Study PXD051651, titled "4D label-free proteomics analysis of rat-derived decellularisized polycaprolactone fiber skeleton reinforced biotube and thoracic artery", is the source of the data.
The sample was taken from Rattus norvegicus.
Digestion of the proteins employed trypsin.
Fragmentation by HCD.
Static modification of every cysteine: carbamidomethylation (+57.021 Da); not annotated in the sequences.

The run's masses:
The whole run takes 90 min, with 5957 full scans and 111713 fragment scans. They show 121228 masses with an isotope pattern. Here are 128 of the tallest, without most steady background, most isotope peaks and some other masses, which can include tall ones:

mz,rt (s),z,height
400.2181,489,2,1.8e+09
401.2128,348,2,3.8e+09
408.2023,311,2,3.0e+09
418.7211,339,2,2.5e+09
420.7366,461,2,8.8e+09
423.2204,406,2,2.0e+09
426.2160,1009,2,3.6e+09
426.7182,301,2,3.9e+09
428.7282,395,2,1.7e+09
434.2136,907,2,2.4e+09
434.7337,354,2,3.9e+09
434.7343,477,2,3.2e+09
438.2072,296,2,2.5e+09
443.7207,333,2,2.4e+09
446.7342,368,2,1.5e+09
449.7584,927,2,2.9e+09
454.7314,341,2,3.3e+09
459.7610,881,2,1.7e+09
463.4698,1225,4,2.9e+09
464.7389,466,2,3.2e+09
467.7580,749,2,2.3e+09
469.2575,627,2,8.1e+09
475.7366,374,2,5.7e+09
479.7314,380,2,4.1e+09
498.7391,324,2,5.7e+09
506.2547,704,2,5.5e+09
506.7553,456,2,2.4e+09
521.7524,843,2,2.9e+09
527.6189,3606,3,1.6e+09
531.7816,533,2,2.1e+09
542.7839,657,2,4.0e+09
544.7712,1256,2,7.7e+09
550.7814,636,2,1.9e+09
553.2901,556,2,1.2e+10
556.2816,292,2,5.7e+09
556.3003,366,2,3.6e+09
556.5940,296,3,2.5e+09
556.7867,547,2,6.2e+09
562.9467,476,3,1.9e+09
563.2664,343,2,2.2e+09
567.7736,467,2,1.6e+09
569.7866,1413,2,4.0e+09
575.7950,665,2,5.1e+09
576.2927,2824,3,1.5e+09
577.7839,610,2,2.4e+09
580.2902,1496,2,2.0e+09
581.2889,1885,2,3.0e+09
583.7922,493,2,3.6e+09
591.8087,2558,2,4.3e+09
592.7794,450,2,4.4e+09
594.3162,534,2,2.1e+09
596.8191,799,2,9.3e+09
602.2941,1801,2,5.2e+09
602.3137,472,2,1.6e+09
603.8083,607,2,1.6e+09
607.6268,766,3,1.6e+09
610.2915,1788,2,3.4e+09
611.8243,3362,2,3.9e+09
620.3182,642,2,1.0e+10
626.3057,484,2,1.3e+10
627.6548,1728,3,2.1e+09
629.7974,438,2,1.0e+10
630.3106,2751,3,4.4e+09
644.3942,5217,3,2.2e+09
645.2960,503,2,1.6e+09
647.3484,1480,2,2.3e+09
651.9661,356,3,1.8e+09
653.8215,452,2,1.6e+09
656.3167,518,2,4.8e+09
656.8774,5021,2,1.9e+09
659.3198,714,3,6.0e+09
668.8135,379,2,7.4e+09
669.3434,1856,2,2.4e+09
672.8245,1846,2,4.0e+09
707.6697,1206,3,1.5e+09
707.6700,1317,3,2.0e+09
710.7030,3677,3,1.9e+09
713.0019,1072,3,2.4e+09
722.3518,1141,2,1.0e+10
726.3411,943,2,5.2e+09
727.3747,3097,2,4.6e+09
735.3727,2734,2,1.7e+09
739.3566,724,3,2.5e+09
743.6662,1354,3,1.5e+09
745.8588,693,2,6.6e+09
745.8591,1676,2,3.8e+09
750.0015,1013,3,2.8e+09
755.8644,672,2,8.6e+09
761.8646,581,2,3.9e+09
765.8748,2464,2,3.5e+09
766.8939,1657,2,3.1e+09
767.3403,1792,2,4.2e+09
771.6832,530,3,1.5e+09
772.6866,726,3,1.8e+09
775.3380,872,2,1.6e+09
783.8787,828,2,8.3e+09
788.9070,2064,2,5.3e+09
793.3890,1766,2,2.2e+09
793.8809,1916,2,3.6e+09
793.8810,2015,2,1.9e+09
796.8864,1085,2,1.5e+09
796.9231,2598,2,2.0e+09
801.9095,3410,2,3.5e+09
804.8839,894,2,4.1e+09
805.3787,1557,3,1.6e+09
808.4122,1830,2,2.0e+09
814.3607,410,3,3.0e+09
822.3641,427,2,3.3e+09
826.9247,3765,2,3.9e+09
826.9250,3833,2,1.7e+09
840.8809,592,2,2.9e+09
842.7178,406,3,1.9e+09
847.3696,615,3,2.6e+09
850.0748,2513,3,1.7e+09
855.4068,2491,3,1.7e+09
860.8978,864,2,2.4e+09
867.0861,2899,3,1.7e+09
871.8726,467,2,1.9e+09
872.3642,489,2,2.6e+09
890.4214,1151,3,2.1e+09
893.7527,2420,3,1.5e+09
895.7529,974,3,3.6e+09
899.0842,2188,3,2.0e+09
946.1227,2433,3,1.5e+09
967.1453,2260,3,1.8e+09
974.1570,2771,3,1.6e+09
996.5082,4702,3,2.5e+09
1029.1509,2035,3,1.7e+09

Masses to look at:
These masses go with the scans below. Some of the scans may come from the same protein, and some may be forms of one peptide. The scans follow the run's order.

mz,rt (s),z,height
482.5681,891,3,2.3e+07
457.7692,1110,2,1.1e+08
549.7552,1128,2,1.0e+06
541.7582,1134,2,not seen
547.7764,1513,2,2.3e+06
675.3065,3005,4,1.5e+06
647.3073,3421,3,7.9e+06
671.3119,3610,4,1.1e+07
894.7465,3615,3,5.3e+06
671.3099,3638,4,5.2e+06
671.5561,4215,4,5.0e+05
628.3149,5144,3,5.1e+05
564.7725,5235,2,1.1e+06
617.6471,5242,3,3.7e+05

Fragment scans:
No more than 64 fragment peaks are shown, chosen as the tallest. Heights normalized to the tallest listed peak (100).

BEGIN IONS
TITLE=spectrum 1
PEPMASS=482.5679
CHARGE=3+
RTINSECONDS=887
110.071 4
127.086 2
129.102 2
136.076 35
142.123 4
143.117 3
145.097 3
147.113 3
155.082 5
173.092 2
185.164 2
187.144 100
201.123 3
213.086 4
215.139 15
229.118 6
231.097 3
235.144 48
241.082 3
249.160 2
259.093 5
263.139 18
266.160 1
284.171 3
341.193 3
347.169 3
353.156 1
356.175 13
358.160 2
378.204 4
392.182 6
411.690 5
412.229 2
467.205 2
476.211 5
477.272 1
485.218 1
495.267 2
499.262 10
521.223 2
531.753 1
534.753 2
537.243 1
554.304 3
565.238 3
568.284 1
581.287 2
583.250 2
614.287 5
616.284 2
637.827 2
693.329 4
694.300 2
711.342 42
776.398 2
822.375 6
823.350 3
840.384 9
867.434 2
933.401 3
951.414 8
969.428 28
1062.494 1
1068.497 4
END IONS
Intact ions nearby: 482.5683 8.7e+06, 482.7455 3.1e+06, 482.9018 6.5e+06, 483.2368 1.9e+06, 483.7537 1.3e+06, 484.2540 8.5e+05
Call: TIYVEEPDSAGHK
Certainty: 0.99
Protein: Ectonucleotide pyrophosphatase/phosphodiesterase family member 3 (Enpp3, P97675)
Labelled peaks: 110.07 imm. H | 129.10 y1-H2O | 136.08 imm. Y | 147.11 y1 | 187.14 a2 | 201.12 int VE-CO | 213.09 int PD | 215.14 b2 | 229.12 int VE | 231.10 int EE-CO | 235.14 int YV-CO | 241.08 int EE-H2O | 259.09 int EE | 263.14 int YV | 266.16 y2-H2O | 284.17 y2 | 341.19 y3 | 347.17 y7-H2O++ | 353.16 int SAGH | 356.18 y7++ | 358.16 int VEE | 378.20 b3 | 392.18 int YVE | 411.69 y8-H2O++ | 412.23 y4 | 476.21 y9-H2O++ | 477.27 b4 | 485.22 y9++ | 499.26 y5 | 521.22 int YVEE | 534.75 y10++ | 565.24 int PDSAGH | 614.29 y6 | 616.28 y11++ | 693.33 y7-H2O | 711.34 y7 | 822.38 y8-H2O | 823.35 y8-NH3 | 840.38 y8 | 951.41 y9-H2O | 969.43 y9 | 1068.50 y10

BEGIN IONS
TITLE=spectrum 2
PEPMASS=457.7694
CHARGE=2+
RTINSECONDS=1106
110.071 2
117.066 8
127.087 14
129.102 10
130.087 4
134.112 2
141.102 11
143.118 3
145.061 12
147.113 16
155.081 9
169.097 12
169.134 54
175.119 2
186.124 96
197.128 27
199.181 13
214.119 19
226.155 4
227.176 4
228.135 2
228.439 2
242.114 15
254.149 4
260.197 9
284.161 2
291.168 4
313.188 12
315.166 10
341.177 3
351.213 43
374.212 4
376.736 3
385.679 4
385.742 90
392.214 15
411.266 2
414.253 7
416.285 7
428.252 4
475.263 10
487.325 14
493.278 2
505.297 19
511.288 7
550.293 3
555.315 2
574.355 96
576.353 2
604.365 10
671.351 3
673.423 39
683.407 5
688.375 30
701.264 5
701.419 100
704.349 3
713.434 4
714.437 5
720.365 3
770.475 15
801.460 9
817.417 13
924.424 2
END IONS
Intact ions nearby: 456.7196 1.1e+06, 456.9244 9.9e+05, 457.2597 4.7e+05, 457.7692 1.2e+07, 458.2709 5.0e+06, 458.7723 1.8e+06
Call: SGPVSAGVIK
Certainty: 0.99
Protein: Ectonucleotide pyrophosphatase/phosphodiesterase family member 3 (Enpp3, P97675)
Labelled peaks: 117.07 a2 | 129.10 y1-H2O | 130.09 y1-NH3 | 145.06 b2 | 147.11 y1 | 214.12 a3 | 228.14 int AGV | 242.11 b3 | 254.15 int GPV | 260.20 y2 | 284.16 int PVS | 313.19 a4 | 315.17 int VSAG | 341.18 b4 | 376.74 y8-H2O++ | 385.74 y8++ | 414.25 y9++ | 416.29 y4 | 487.33 y5 | 511.29 int PVSAGV | 574.36 y6 | 673.42 y7 | 770.48 y8

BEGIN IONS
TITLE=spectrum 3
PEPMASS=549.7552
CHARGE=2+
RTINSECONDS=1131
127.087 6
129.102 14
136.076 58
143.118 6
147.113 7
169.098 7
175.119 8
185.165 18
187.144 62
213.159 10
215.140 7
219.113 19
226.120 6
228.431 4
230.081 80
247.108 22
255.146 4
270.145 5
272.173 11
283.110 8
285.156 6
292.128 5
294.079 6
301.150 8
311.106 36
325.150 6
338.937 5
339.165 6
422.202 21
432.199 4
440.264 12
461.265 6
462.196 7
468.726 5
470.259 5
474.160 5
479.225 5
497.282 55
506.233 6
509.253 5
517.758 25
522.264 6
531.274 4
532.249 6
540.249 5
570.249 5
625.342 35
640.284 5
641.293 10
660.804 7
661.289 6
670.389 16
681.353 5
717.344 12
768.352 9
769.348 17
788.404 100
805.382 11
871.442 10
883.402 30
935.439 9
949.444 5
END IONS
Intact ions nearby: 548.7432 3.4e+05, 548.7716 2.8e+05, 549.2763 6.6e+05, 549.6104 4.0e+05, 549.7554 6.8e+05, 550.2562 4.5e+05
Call: YM(+15.99)YQGPAPR
Certainty: 0.99
Protein: Ectonucleotide pyrophosphatase/phosphodiesterase family member 3 (Enpp3, P97675)
Labelled peaks: 136.08 imm. Y | 175.12 y1 | 226.12 int GPA | 247.11 b2-CH4SO | 255.15 y2-NH3 | 272.17 y2 | 283.11 a2 | 311.11 b2 | 440.26 y4 | 497.28 y5 | 517.76 p-CH4SO++ | 625.34 y6 | 788.40 y7 | 871.44 y8-CH4SO | 935.44 y8

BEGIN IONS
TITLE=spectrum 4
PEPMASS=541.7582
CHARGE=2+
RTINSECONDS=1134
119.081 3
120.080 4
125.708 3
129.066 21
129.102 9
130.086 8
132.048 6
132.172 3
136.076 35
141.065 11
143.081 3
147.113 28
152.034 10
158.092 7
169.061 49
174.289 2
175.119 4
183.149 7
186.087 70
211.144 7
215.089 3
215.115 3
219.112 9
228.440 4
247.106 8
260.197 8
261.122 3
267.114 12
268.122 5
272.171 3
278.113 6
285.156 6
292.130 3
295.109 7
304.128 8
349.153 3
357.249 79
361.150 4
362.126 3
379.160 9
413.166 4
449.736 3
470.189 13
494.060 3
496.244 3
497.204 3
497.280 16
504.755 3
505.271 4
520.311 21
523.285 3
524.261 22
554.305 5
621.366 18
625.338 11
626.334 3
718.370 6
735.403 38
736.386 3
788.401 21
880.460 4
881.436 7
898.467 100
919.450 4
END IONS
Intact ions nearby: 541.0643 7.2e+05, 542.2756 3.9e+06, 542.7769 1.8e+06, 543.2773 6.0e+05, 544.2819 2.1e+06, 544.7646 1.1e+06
Against scan 3, this peptide measures about 15.99 Da lighter. Recurring here: that scan's y1, y2, y5, y6 and y7. Moved by the same mass: scan 3's b2 to 295.11.
Call: YMYQGPAPR
Certainty: 0.85
Protein: Ectonucleotide pyrophosphatase/phosphodiesterase family member 3 (Enpp3, P97675)
Labelled peaks: 136.08 imm. Y | 158.09 y1-NH3 | 175.12 y1 | 267.11 a2 | 272.17 y2 | 295.11 b2 | 497.28 y5 | 625.34 y6 | 788.40 y7

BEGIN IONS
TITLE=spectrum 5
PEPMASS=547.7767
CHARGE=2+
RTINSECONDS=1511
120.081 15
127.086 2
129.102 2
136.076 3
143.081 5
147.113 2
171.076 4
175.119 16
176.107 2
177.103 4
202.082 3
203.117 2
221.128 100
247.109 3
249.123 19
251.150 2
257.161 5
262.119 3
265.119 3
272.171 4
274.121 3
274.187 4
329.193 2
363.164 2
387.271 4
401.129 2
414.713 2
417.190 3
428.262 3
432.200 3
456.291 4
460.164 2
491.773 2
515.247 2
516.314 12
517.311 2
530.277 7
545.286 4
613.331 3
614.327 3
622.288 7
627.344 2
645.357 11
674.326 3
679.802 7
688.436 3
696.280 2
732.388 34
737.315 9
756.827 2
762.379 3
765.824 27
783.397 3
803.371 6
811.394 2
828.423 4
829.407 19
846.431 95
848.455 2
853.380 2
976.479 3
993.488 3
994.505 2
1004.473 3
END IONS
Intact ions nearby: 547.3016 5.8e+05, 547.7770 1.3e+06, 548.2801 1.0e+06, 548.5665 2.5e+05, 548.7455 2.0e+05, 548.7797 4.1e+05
Call: TFNSEEIVR
Certainty: 0.99
Protein: Ectonucleotide pyrophosphatase/phosphodiesterase family member 3 (Enpp3, P97675)
Labelled peaks: 120.08 imm. F | 175.12 y1 | 202.08 int NS | 221.13 a2 | 249.12 b2 | 257.16 y2-NH3 | 262.12 int FN | 274.19 y2 | 363.16 b3 | 387.27 y3 | 414.71 y7-H2O++ | 460.16 int NSEE | 516.31 y4 | 627.34 y5-H2O | 645.36 y5 | 732.39 y6 | 828.42 y7-H2O | 829.41 y7-NH3 | 846.43 y7 | 976.48 y8-NH3

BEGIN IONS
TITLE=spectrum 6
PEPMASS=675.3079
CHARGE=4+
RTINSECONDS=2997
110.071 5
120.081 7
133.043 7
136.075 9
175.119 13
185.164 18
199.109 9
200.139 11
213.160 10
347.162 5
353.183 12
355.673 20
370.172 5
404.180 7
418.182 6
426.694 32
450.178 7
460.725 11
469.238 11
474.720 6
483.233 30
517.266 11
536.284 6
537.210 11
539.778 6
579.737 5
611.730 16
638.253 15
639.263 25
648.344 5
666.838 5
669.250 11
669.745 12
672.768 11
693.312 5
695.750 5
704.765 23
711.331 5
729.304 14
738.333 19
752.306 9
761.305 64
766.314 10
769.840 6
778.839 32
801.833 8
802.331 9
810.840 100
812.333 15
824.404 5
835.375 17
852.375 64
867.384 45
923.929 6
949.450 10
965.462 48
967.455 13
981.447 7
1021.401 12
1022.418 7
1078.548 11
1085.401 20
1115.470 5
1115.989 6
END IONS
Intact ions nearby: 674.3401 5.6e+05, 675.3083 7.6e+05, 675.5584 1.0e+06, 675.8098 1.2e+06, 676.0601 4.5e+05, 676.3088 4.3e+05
Call: NLHNCVNIIVLADHGM(+15.99)DQTSCDR
Certainty: 0.99
Protein: Ectonucleotide pyrophosphatase/phosphodiesterase family member 3 (Enpp3, P97675)
Labelled peaks: 110.07 imm. H | 133.04 imm. C(cam) | 175.12 y1 | 185.16 int IV-CO | 200.14 a2 | 213.16 int IV | 418.18 b7-NH3++ | 426.69 b7++ | 450.18 y3 | 474.72 b8-NH3++ | 483.23 b8++ | 537.21 y4 | 539.78 b9++ | 579.74 y10-CH4SO++ | 611.73 y10++ | 638.25 y5 | 639.26 b5 | 669.25 y11++ | 669.75 y11++ 13C | 672.77 y12-CH4SO++ | 695.75 y12-H2O++ | 704.77 y12++ | 729.30 y13-CH4SO++ | 738.33 b6 | 752.31 y13-H2O++ | 761.31 y13++ | 766.31 y6 | 778.84 y14-CH4SO++ | 801.83 y14-H2O++ | 802.33 y14-NH3++ | 810.84 y14++ | 852.38 b7 | 867.38 y15++ | 923.93 y16++ | 965.46 b8 | 1021.40 y9-CH4SO | 1078.55 b9 | 1085.40 y9

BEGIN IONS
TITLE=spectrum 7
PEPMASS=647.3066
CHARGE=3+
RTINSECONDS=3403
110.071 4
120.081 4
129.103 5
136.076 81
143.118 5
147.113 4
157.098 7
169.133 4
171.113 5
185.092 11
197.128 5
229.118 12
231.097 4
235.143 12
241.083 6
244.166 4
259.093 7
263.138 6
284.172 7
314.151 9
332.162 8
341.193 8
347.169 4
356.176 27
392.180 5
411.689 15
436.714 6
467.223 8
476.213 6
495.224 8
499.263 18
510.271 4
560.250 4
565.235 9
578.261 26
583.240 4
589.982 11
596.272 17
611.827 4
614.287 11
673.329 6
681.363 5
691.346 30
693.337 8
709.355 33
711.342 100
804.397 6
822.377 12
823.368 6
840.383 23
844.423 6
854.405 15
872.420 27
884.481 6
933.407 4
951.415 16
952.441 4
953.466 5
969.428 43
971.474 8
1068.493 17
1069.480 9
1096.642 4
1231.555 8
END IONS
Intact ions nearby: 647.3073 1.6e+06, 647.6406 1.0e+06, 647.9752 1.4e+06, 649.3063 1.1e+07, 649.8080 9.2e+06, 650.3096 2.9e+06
Against scan 1, the neutral mass is about 494.22 Da heavier. Shared peaks include scan 1's y3, y5, y6, y7, y7++, y8, y9 and y10. Shifted by that mass: that scan's b2 to 709.36 (b6 here), b3 to 872.42 (b7 here).
Call: PSFYTIYVEEPDSAGHK
Certainty: 0.99
Protein: Ectonucleotide pyrophosphatase/phosphodiesterase family member 3 (Enpp3, P97675)
Labelled peaks: 110.07 imm. H | 120.08 imm. F | 129.10 y1-H2O | 136.08 imm. Y | 147.11 y1 | 157.10 a2 | 185.09 b2 | 229.12 int VE | 231.10 int EE-CO | 235.14 int YV-CO | 241.08 int EE-H2O | 259.09 int EE | 263.14 int YV | 284.17 y2 | 314.15 b3-H2O | 332.16 b3 | 341.19 y3 | 347.17 y7-H2O++ | 356.18 y7++ | 392.18 int YVE | 411.69 y8-H2O++ | 476.21 y9-H2O++ | 495.22 b4 | 499.26 y5 | 565.24 int PDSAGH | 578.26 b5-H2O | 596.27 b5 | 614.29 y6 | 681.36 a6 | 691.35 b6-H2O | 693.34 y7-H2O | 709.36 b6 | 711.34 y7 | 822.38 y8-H2O | 840.38 y8 | 844.42 a7 | 854.41 b7-H2O | 872.42 b7 | 951.42 y9-H2O | 953.47 b8-H2O | 969.43 y9 | 1068.49 y10 | 1231.56 y11

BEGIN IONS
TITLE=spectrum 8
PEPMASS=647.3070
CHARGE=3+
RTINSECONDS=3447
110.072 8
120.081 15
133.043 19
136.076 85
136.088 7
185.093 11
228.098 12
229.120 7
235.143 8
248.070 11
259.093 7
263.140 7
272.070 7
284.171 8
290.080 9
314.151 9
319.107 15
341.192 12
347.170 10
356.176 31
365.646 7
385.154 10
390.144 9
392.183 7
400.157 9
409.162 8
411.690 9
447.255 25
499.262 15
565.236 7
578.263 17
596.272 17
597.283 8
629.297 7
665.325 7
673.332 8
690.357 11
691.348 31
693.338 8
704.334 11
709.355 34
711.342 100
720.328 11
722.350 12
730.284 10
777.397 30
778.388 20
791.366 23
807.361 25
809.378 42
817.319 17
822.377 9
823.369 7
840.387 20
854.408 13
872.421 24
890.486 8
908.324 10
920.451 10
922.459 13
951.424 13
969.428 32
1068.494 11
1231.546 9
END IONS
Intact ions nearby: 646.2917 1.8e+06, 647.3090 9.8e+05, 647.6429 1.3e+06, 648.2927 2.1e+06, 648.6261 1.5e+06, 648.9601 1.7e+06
Same precursor as scan 7. The peaks in common include that scan's y2, y3, y5, y7, y7++, y8, y9 and y10.
Call: PSFYTIYVEEPDSAGHK
Certainty: 0.99
Protein: Ectonucleotide pyrophosphatase/phosphodiesterase family member 3 (Enpp3, P97675)
Labelled peaks: 110.07 imm. H | 120.08 imm. F | 136.08 imm. Y | 185.09 b2 | 229.12 int VE | 235.14 int YV-CO | 259.09 int EE | 263.14 int YV | 284.17 y2 | 314.15 b3-H2O | 341.19 y3 | 347.17 y7-H2O++ | 356.18 y7++ | 392.18 int YVE | 411.69 y8-H2O++ | 499.26 y5 | 565.24 int PDSAGH | 578.26 b5-H2O | 596.27 b5 | 691.35 b6-H2O | 709.36 b6 | 711.34 y7 | 822.38 y8-H2O | 840.39 y8 | 854.41 b7-H2O | 872.42 b7 | 951.42 y9-H2O | 969.43 y9 | 1068.49 y10

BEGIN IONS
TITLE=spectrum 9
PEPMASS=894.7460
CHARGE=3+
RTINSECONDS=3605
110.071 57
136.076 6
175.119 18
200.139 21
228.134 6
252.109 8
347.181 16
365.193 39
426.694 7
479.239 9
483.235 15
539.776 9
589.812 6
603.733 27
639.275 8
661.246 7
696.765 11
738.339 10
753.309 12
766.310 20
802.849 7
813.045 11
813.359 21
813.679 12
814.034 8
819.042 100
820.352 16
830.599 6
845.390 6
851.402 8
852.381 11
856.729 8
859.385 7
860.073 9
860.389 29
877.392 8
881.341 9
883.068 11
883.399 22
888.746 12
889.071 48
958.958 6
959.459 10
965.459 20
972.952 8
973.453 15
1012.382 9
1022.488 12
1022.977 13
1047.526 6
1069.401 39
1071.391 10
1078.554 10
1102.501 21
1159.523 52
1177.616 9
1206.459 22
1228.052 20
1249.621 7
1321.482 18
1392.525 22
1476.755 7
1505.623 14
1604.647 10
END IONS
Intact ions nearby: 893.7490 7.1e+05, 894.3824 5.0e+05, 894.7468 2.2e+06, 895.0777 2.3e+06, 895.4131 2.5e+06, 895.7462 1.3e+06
Against scan 6, this peptide measures about 15.99 Da lighter. Recurring here: that scan's b7, b7++, b8, b8++, b9, b9++, y1 and y6. Moved by the same mass, divided by the ion's charge: that scan's y9 to 1069.40, y10++ to 603.73, y11++ to 661.25, y12++ to 696.77, y13++ to 753.31.
Call: NLHNCVNIIVLADHGMDQTSCDR
Certainty: 0.99
Protein: Ectonucleotide pyrophosphatase/phosphodiesterase family member 3 (Enpp3, P97675)
Labelled peaks: 110.07 imm. H | 175.12 y1 | 200.14 a2 | 228.13 b2 | 252.11 int HN | 347.18 b3-H2O | 365.19 b3 | 426.69 b7++ | 479.24 b4 | 483.24 b8++ | 539.78 b9++ | 603.73 y10++ | 639.28 b5 | 661.25 y11++ | 696.77 y12++ | 738.34 b6 | 753.31 y13++ | 766.31 y6 | 802.85 y14++ | 852.38 b7 | 856.73 y22+++ | 859.39 y15++ | 881.34 y7 | 888.75 p-H2O+++ | 889.07 p-NH3+++ | 958.96 b17++ | 959.46 b17++ 13C | 965.46 b8 | 972.95 y17++ | 973.45 y17++ 13C | 1012.38 y8 | 1022.49 y18++ | 1022.98 b18++ | 1069.40 y9 | 1078.55 b9 | 1102.50 y19++ | 1159.52 y20++ | 1177.62 b10 | 1206.46 y10 | 1228.05 y21++ | 1321.48 y11 | 1392.53 y12 | 1476.76 b13 | 1505.62 y13

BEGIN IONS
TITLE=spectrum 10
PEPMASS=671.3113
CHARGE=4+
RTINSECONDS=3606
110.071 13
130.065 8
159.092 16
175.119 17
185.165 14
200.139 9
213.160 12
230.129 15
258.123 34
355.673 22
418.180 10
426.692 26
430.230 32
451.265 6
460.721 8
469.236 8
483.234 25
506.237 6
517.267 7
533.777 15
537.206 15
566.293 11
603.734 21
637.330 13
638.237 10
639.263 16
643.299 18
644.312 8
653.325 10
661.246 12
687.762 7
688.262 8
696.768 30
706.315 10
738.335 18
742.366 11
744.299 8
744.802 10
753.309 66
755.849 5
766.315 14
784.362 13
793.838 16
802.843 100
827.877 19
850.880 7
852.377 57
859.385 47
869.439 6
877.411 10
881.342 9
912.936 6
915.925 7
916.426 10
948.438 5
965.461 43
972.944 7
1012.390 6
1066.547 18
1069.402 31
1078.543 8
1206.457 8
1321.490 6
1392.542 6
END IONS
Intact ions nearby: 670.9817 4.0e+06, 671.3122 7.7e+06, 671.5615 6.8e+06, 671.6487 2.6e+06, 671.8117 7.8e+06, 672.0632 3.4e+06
The same neutral mass as scan 9, in a different charge state and at about the same time. The peaks in common include that scan's y10++, y11, y11++, y12++, y13++, y14++, y15++ and y17++.
Call: NLHNCVNIIVLADHGMDQTSCDR
Certainty: 0.99
Protein: Ectonucleotide pyrophosphatase/phosphodiesterase family member 3 (Enpp3, P97675)
Labelled peaks: 110.07 imm. H | 175.12 y1 | 185.17 int IV-CO | 200.14 a2 | 213.16 int IV | 418.18 b7-NH3++ | 426.69 b7++ | 483.23 b8++ | 537.21 y4 | 603.73 y10++ | 639.26 b5 | 661.25 y11++ | 687.76 y12-H2O++ | 688.26 y12-H2O++ 13C | 696.77 y12++ | 738.34 b6 | 744.30 y13-H2O++ | 744.80 y13-NH3++ | 753.31 y13++ | 766.32 y6 | 793.84 y14-H2O++ | 802.84 y14++ | 852.38 b7 | 859.39 y15++ | 881.34 y7 | 915.93 y16++ | 916.43 y16++ 13C | 948.44 b8-NH3 | 965.46 b8 | 972.94 y17++ | 1012.39 y8 | 1069.40 y9 | 1078.54 b9 | 1206.46 y10 | 1321.49 y11

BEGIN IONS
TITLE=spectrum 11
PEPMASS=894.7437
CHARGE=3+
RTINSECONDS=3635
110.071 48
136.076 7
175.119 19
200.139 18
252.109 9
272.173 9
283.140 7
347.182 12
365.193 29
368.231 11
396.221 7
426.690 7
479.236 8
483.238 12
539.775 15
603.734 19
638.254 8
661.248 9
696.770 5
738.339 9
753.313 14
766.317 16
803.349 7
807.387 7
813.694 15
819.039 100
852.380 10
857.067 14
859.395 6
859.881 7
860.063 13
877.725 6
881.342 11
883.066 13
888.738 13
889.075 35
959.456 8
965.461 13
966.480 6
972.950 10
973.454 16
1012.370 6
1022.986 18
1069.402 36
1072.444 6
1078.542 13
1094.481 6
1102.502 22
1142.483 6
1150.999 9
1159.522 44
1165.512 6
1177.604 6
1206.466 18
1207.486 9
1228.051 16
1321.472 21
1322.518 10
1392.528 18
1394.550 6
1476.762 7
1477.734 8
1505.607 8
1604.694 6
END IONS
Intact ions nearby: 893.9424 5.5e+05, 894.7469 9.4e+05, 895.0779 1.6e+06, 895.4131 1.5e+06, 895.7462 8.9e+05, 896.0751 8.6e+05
Same neutral mass as scan 10, in a different charge state and at about the same time. Recurring here: scan 10's y10, y10++, y11, y11++, y12++, y13++, y15++ and y17++.
Call: NLHNCVNIIVLADHGMDQTSCDR
Certainty: 0.99
Protein: Ectonucleotide pyrophosphatase/phosphodiesterase family member 3 (Enpp3, P97675)
Labelled peaks: 110.07 imm. H | 175.12 y1 | 200.14 a2 | 252.11 int HN | 347.18 b3-H2O | 365.19 b3 | 426.69 b7++ | 479.24 b4 | 483.24 b8++ | 539.78 b9++ | 603.73 y10++ | 638.25 y5 | 661.25 y11++ | 696.77 y12++ | 738.34 b6 | 753.31 y13++ | 766.32 y6 | 819.04 y21+++ | 852.38 b7 | 859.40 y15++ | 881.34 y7 | 888.74 p-H2O+++ | 889.08 p-NH3+++ | 965.46 b8 | 972.95 y17++ | 973.45 y17++ 13C | 1012.37 y8 | 1022.99 b18++ | 1069.40 y9 | 1078.54 b9 | 1102.50 y19++ | 1151.00 y20-NH3++ | 1159.52 y20++ | 1177.60 b10 | 1206.47 y10 | 1228.05 y21++ | 1321.47 y11 | 1392.53 y12 | 1476.76 b13 | 1505.61 y13 | 1604.69 y14

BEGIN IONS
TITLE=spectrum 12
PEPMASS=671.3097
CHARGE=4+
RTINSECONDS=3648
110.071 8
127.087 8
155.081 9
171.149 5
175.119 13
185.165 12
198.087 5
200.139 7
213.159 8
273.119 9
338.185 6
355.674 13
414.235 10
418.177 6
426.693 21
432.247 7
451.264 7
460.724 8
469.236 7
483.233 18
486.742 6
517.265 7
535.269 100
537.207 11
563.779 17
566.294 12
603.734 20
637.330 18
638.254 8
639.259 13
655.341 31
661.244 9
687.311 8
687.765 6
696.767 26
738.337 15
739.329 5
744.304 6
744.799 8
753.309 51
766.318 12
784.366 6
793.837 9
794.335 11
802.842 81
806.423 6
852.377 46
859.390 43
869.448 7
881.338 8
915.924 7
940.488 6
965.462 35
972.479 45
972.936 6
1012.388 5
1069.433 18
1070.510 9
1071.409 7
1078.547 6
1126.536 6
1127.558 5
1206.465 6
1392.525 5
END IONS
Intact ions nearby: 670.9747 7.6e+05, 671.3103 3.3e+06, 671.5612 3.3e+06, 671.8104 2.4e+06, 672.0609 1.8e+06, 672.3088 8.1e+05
The same neutral mass as scan 11, at another charge and at about the same time. Recurring here: scan 11's y8, y10, y10++, y11++, y12, y12++, y13++ and y15++.
Call: NLHNCVNIIVLADHGMDQTSCDR
Certainty: 0.99
Protein: Ectonucleotide pyrophosphatase/phosphodiesterase family member 3 (Enpp3, P97675)
Labelled peaks: 110.07 imm. H | 175.12 y1 | 185.17 int IV-CO | 200.14 a2 | 213.16 int IV | 273.12 y2-NH3 | 418.18 b7-NH3++ | 426.69 b7++ | 483.23 b8++ | 537.21 y4 | 603.73 y10++ | 638.25 y5 | 639.26 b5 | 661.24 y11++ | 687.77 y12-H2O++ | 696.77 y12++ | 738.34 b6 | 744.30 y13-H2O++ | 744.80 y13-NH3++ | 753.31 y13++ | 766.32 y6 | 793.84 y14-H2O++ | 794.34 y14-NH3++ | 802.84 y14++ | 852.38 b7 | 859.39 y15++ | 881.34 y7 | 915.92 y16++ | 965.46 b8 | 1012.39 y8 | 1078.55 b9 | 1206.47 y10 | 1392.53 y12

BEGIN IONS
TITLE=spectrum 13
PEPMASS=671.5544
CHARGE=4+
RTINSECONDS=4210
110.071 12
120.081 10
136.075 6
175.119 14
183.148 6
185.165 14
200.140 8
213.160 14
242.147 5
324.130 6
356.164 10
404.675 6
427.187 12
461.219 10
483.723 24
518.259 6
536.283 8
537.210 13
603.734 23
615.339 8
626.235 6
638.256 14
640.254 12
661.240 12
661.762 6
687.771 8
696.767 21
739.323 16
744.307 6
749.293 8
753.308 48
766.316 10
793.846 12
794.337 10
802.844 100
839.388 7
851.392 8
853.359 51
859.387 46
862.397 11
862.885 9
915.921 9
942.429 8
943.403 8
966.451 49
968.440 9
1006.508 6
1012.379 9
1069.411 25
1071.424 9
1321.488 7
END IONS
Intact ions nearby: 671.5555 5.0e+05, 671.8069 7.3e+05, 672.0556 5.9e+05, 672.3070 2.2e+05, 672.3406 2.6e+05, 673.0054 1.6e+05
Compared with scan 9, the neutral mass is about 0.97 Da heavier. Recurring here: that scan's y9, y10++, y11, y11++, y12++, y13++, y14++ and y15++. Moved by the same mass, divided by the ion's charge: scan 9's b5 to 640.25, b6 to 739.32, b7 to 853.36, b7++ to 427.19, b8 to 966.45.
Call: NLHN(+0.98)CVNIIVLADHGMDQTSCDR
Certainty: 0.55
Alternatives: N(+0.98)LHNCVNIIVLADHGMDQTSCDR (confidence 0.40)
Protein: Ectonucleotide pyrophosphatase/phosphodiesterase family member 3 (Enpp3, P97675)
Labelled peaks (first sequence): 110.07 imm. H | 175.12 y1 | 185.17 int IV-CO | 200.14 a2 | 213.16 int IV | 324.13 int ADH | 427.19 b7++ | 483.72 b8++ | 537.21 y4 | 603.73 y10++ | 638.26 y5 | 640.25 b5 | 661.24 y11++ | 687.77 y12-H2O++ | 696.77 y12++ | 739.32 b6 | 744.31 y13-H2O++ | 749.29 y6-NH3 | 753.31 y13++ | 766.32 y6 | 793.85 y14-H2O++ | 794.34 y14-NH3++ | 802.84 y14++ | 853.36 b7 | 859.39 y15++ | 915.92 y16++ | 966.45 b8 | 1012.38 y8 | 1069.41 y9 | 1321.49 y11

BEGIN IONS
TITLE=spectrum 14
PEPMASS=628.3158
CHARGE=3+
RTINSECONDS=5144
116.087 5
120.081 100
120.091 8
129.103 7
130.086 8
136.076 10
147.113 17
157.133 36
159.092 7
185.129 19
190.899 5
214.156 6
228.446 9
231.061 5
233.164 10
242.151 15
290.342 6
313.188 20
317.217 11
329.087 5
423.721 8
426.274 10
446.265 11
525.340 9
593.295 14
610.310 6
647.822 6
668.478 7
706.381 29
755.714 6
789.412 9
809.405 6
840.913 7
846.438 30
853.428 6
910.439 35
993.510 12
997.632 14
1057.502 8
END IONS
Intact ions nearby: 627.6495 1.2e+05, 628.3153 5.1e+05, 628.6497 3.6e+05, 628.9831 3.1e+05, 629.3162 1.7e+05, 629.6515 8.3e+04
Call: ALQLVDDAFGM(+15.99)LM(+15.99)EGLK
Certainty: 0.99
Protein: Ectonucleotide pyrophosphatase/phosphodiesterase family member 3 (Enpp3, P97675)
Labelled peaks: 120.08 imm. F | 129.10 y1-H2O | 130.09 y1-NH3 | 147.11 y1 | 157.13 a2 | 185.13 b2 | 214.16 int LQ-CO | 231.06 int DD | 242.15 int LQ | 313.19 b3 | 317.22 y3 | 426.27 b4 | 446.27 y4 | 525.34 b5 | 593.30 y5 | 706.38 y6 | 809.41 b8-NH3 | 840.91 y15-H2O++ | 846.44 y8-CH4SO | 853.43 y7 | 910.44 y8 | 993.51 y9-CH4SO | 1057.50 y9

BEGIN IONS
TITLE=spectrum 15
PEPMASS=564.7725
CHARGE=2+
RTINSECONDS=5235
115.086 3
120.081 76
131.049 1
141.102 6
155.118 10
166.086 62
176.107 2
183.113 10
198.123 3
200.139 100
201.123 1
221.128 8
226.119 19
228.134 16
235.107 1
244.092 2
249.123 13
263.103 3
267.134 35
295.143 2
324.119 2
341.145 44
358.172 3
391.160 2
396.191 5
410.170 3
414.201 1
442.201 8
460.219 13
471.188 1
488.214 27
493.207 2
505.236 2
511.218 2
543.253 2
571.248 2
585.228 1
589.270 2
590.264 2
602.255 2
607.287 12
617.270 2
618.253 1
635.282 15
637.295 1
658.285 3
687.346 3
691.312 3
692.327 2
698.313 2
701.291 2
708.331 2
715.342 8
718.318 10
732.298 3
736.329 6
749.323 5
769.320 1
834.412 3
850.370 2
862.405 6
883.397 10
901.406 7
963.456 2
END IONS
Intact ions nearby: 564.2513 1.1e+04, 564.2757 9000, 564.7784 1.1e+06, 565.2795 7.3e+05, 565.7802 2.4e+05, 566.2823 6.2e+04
Call: NIPQDFFTF
Certainty: 0.95
Protein: Ectonucleotide pyrophosphatase/phosphodiesterase family member 3 (Enpp3, P97675)
Labelled peaks: 120.08 imm. F | 166.09 y1 | 198.12 int PQ-CO | 200.14 a2 | 226.12 int PQ | 228.13 b2 | 235.11 int DF-CO | 244.09 int QD | 249.12 y2-H2O | 263.10 int DF | 267.13 y2 | 295.14 int FF | 341.15 int PQD | 391.16 int QDF | 396.19 y3-H2O | 410.17 int DFF | 414.20 y3 | 488.21 int PQDF | 511.22 int DFFT | 635.28 int PQDFF | 658.29 y5-H2O | 687.35 a6 | 698.31 b6-NH3 | 715.34 b6 | 736.33 int PQDFFT | 834.41 a7 | 862.41 b7 | 883.40 y7-H2O | 901.41 y7 | 963.46 b8

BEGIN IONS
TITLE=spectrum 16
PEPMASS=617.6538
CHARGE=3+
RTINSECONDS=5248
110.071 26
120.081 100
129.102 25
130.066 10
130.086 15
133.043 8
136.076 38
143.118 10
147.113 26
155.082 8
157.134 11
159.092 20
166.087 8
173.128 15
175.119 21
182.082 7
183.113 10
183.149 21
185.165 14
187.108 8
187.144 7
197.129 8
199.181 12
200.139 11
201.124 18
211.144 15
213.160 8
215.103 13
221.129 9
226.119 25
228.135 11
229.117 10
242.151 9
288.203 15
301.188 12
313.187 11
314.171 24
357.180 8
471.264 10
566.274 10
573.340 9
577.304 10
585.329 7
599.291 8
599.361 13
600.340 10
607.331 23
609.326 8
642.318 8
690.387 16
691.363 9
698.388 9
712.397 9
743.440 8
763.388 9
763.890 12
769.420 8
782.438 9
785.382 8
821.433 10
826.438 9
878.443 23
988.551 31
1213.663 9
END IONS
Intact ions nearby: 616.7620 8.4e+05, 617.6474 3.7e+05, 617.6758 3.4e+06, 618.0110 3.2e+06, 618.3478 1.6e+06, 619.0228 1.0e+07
Relative to scan 14, the neutral mass is about 31.99 Da lighter. The peaks in common include that scan's b3 and y1. Moved by the same mass: scan 14's y7 to 821.43, y8 to 878.44.
Call: ALQLVDDAFGMLMEGLK
Certainty: 0.90
Protein: Ectonucleotide pyrophosphatase/phosphodiesterase family member 3 (Enpp3, P97675)
Labelled peaks: 120.08 imm. F | 129.10 y1-H2O | 130.09 y1-NH3 | 147.11 y1 | 157.13 a2 | 313.19 b3 | 577.30 y5 | 690.39 y6 | 821.43 y7 | 826.44 b8 | 878.44 y8

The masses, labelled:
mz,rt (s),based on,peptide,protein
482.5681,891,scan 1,TIYVEEPDSAGHK,Enpp3
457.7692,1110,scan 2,SGPVSAGVIK,Enpp3
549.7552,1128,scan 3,YM(+15.99)YQGPAPR,Enpp3
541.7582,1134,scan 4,YMYQGPAPR,Enpp3
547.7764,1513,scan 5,TFNSEEIVR,Enpp3
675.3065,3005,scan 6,NLHNCVNIIVLADHGM(+15.99)DQTSCDR,Enpp3
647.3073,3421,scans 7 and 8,PSFYTIYVEEPDSAGHK,Enpp3
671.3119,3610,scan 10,NLHNCVNIIVLADHGMDQTSCDR,Enpp3
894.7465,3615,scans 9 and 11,NLHNCVNIIVLADHGMDQTSCDR,Enpp3
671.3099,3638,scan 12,NLHNCVNIIVLADHGMDQTSCDR,Enpp3
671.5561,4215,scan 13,NLHN(+0.98)CVNIIVLADHGMDQTSCDR (site uncertain),Enpp3
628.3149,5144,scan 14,ALQLVDDAFGM(+15.99)LM(+15.99)EGLK,Enpp3
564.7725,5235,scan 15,NIPQDFFTF,Enpp3
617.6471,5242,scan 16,ALQLVDDAFGMLMEGLK,Enpp3

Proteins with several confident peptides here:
- Scans 1, 2, 3, 4, 5, 6, 7, 8, 9, 10, 11, 12, 13, 14, 15 and 16: 8 peptides of Ectonucleotide pyrophosphatase/phosphodiesterase family member 3 (Enpp3, P97675). These scans cover residues 315-358, 361-383, 397-405 and 410-425 of its 875 residues.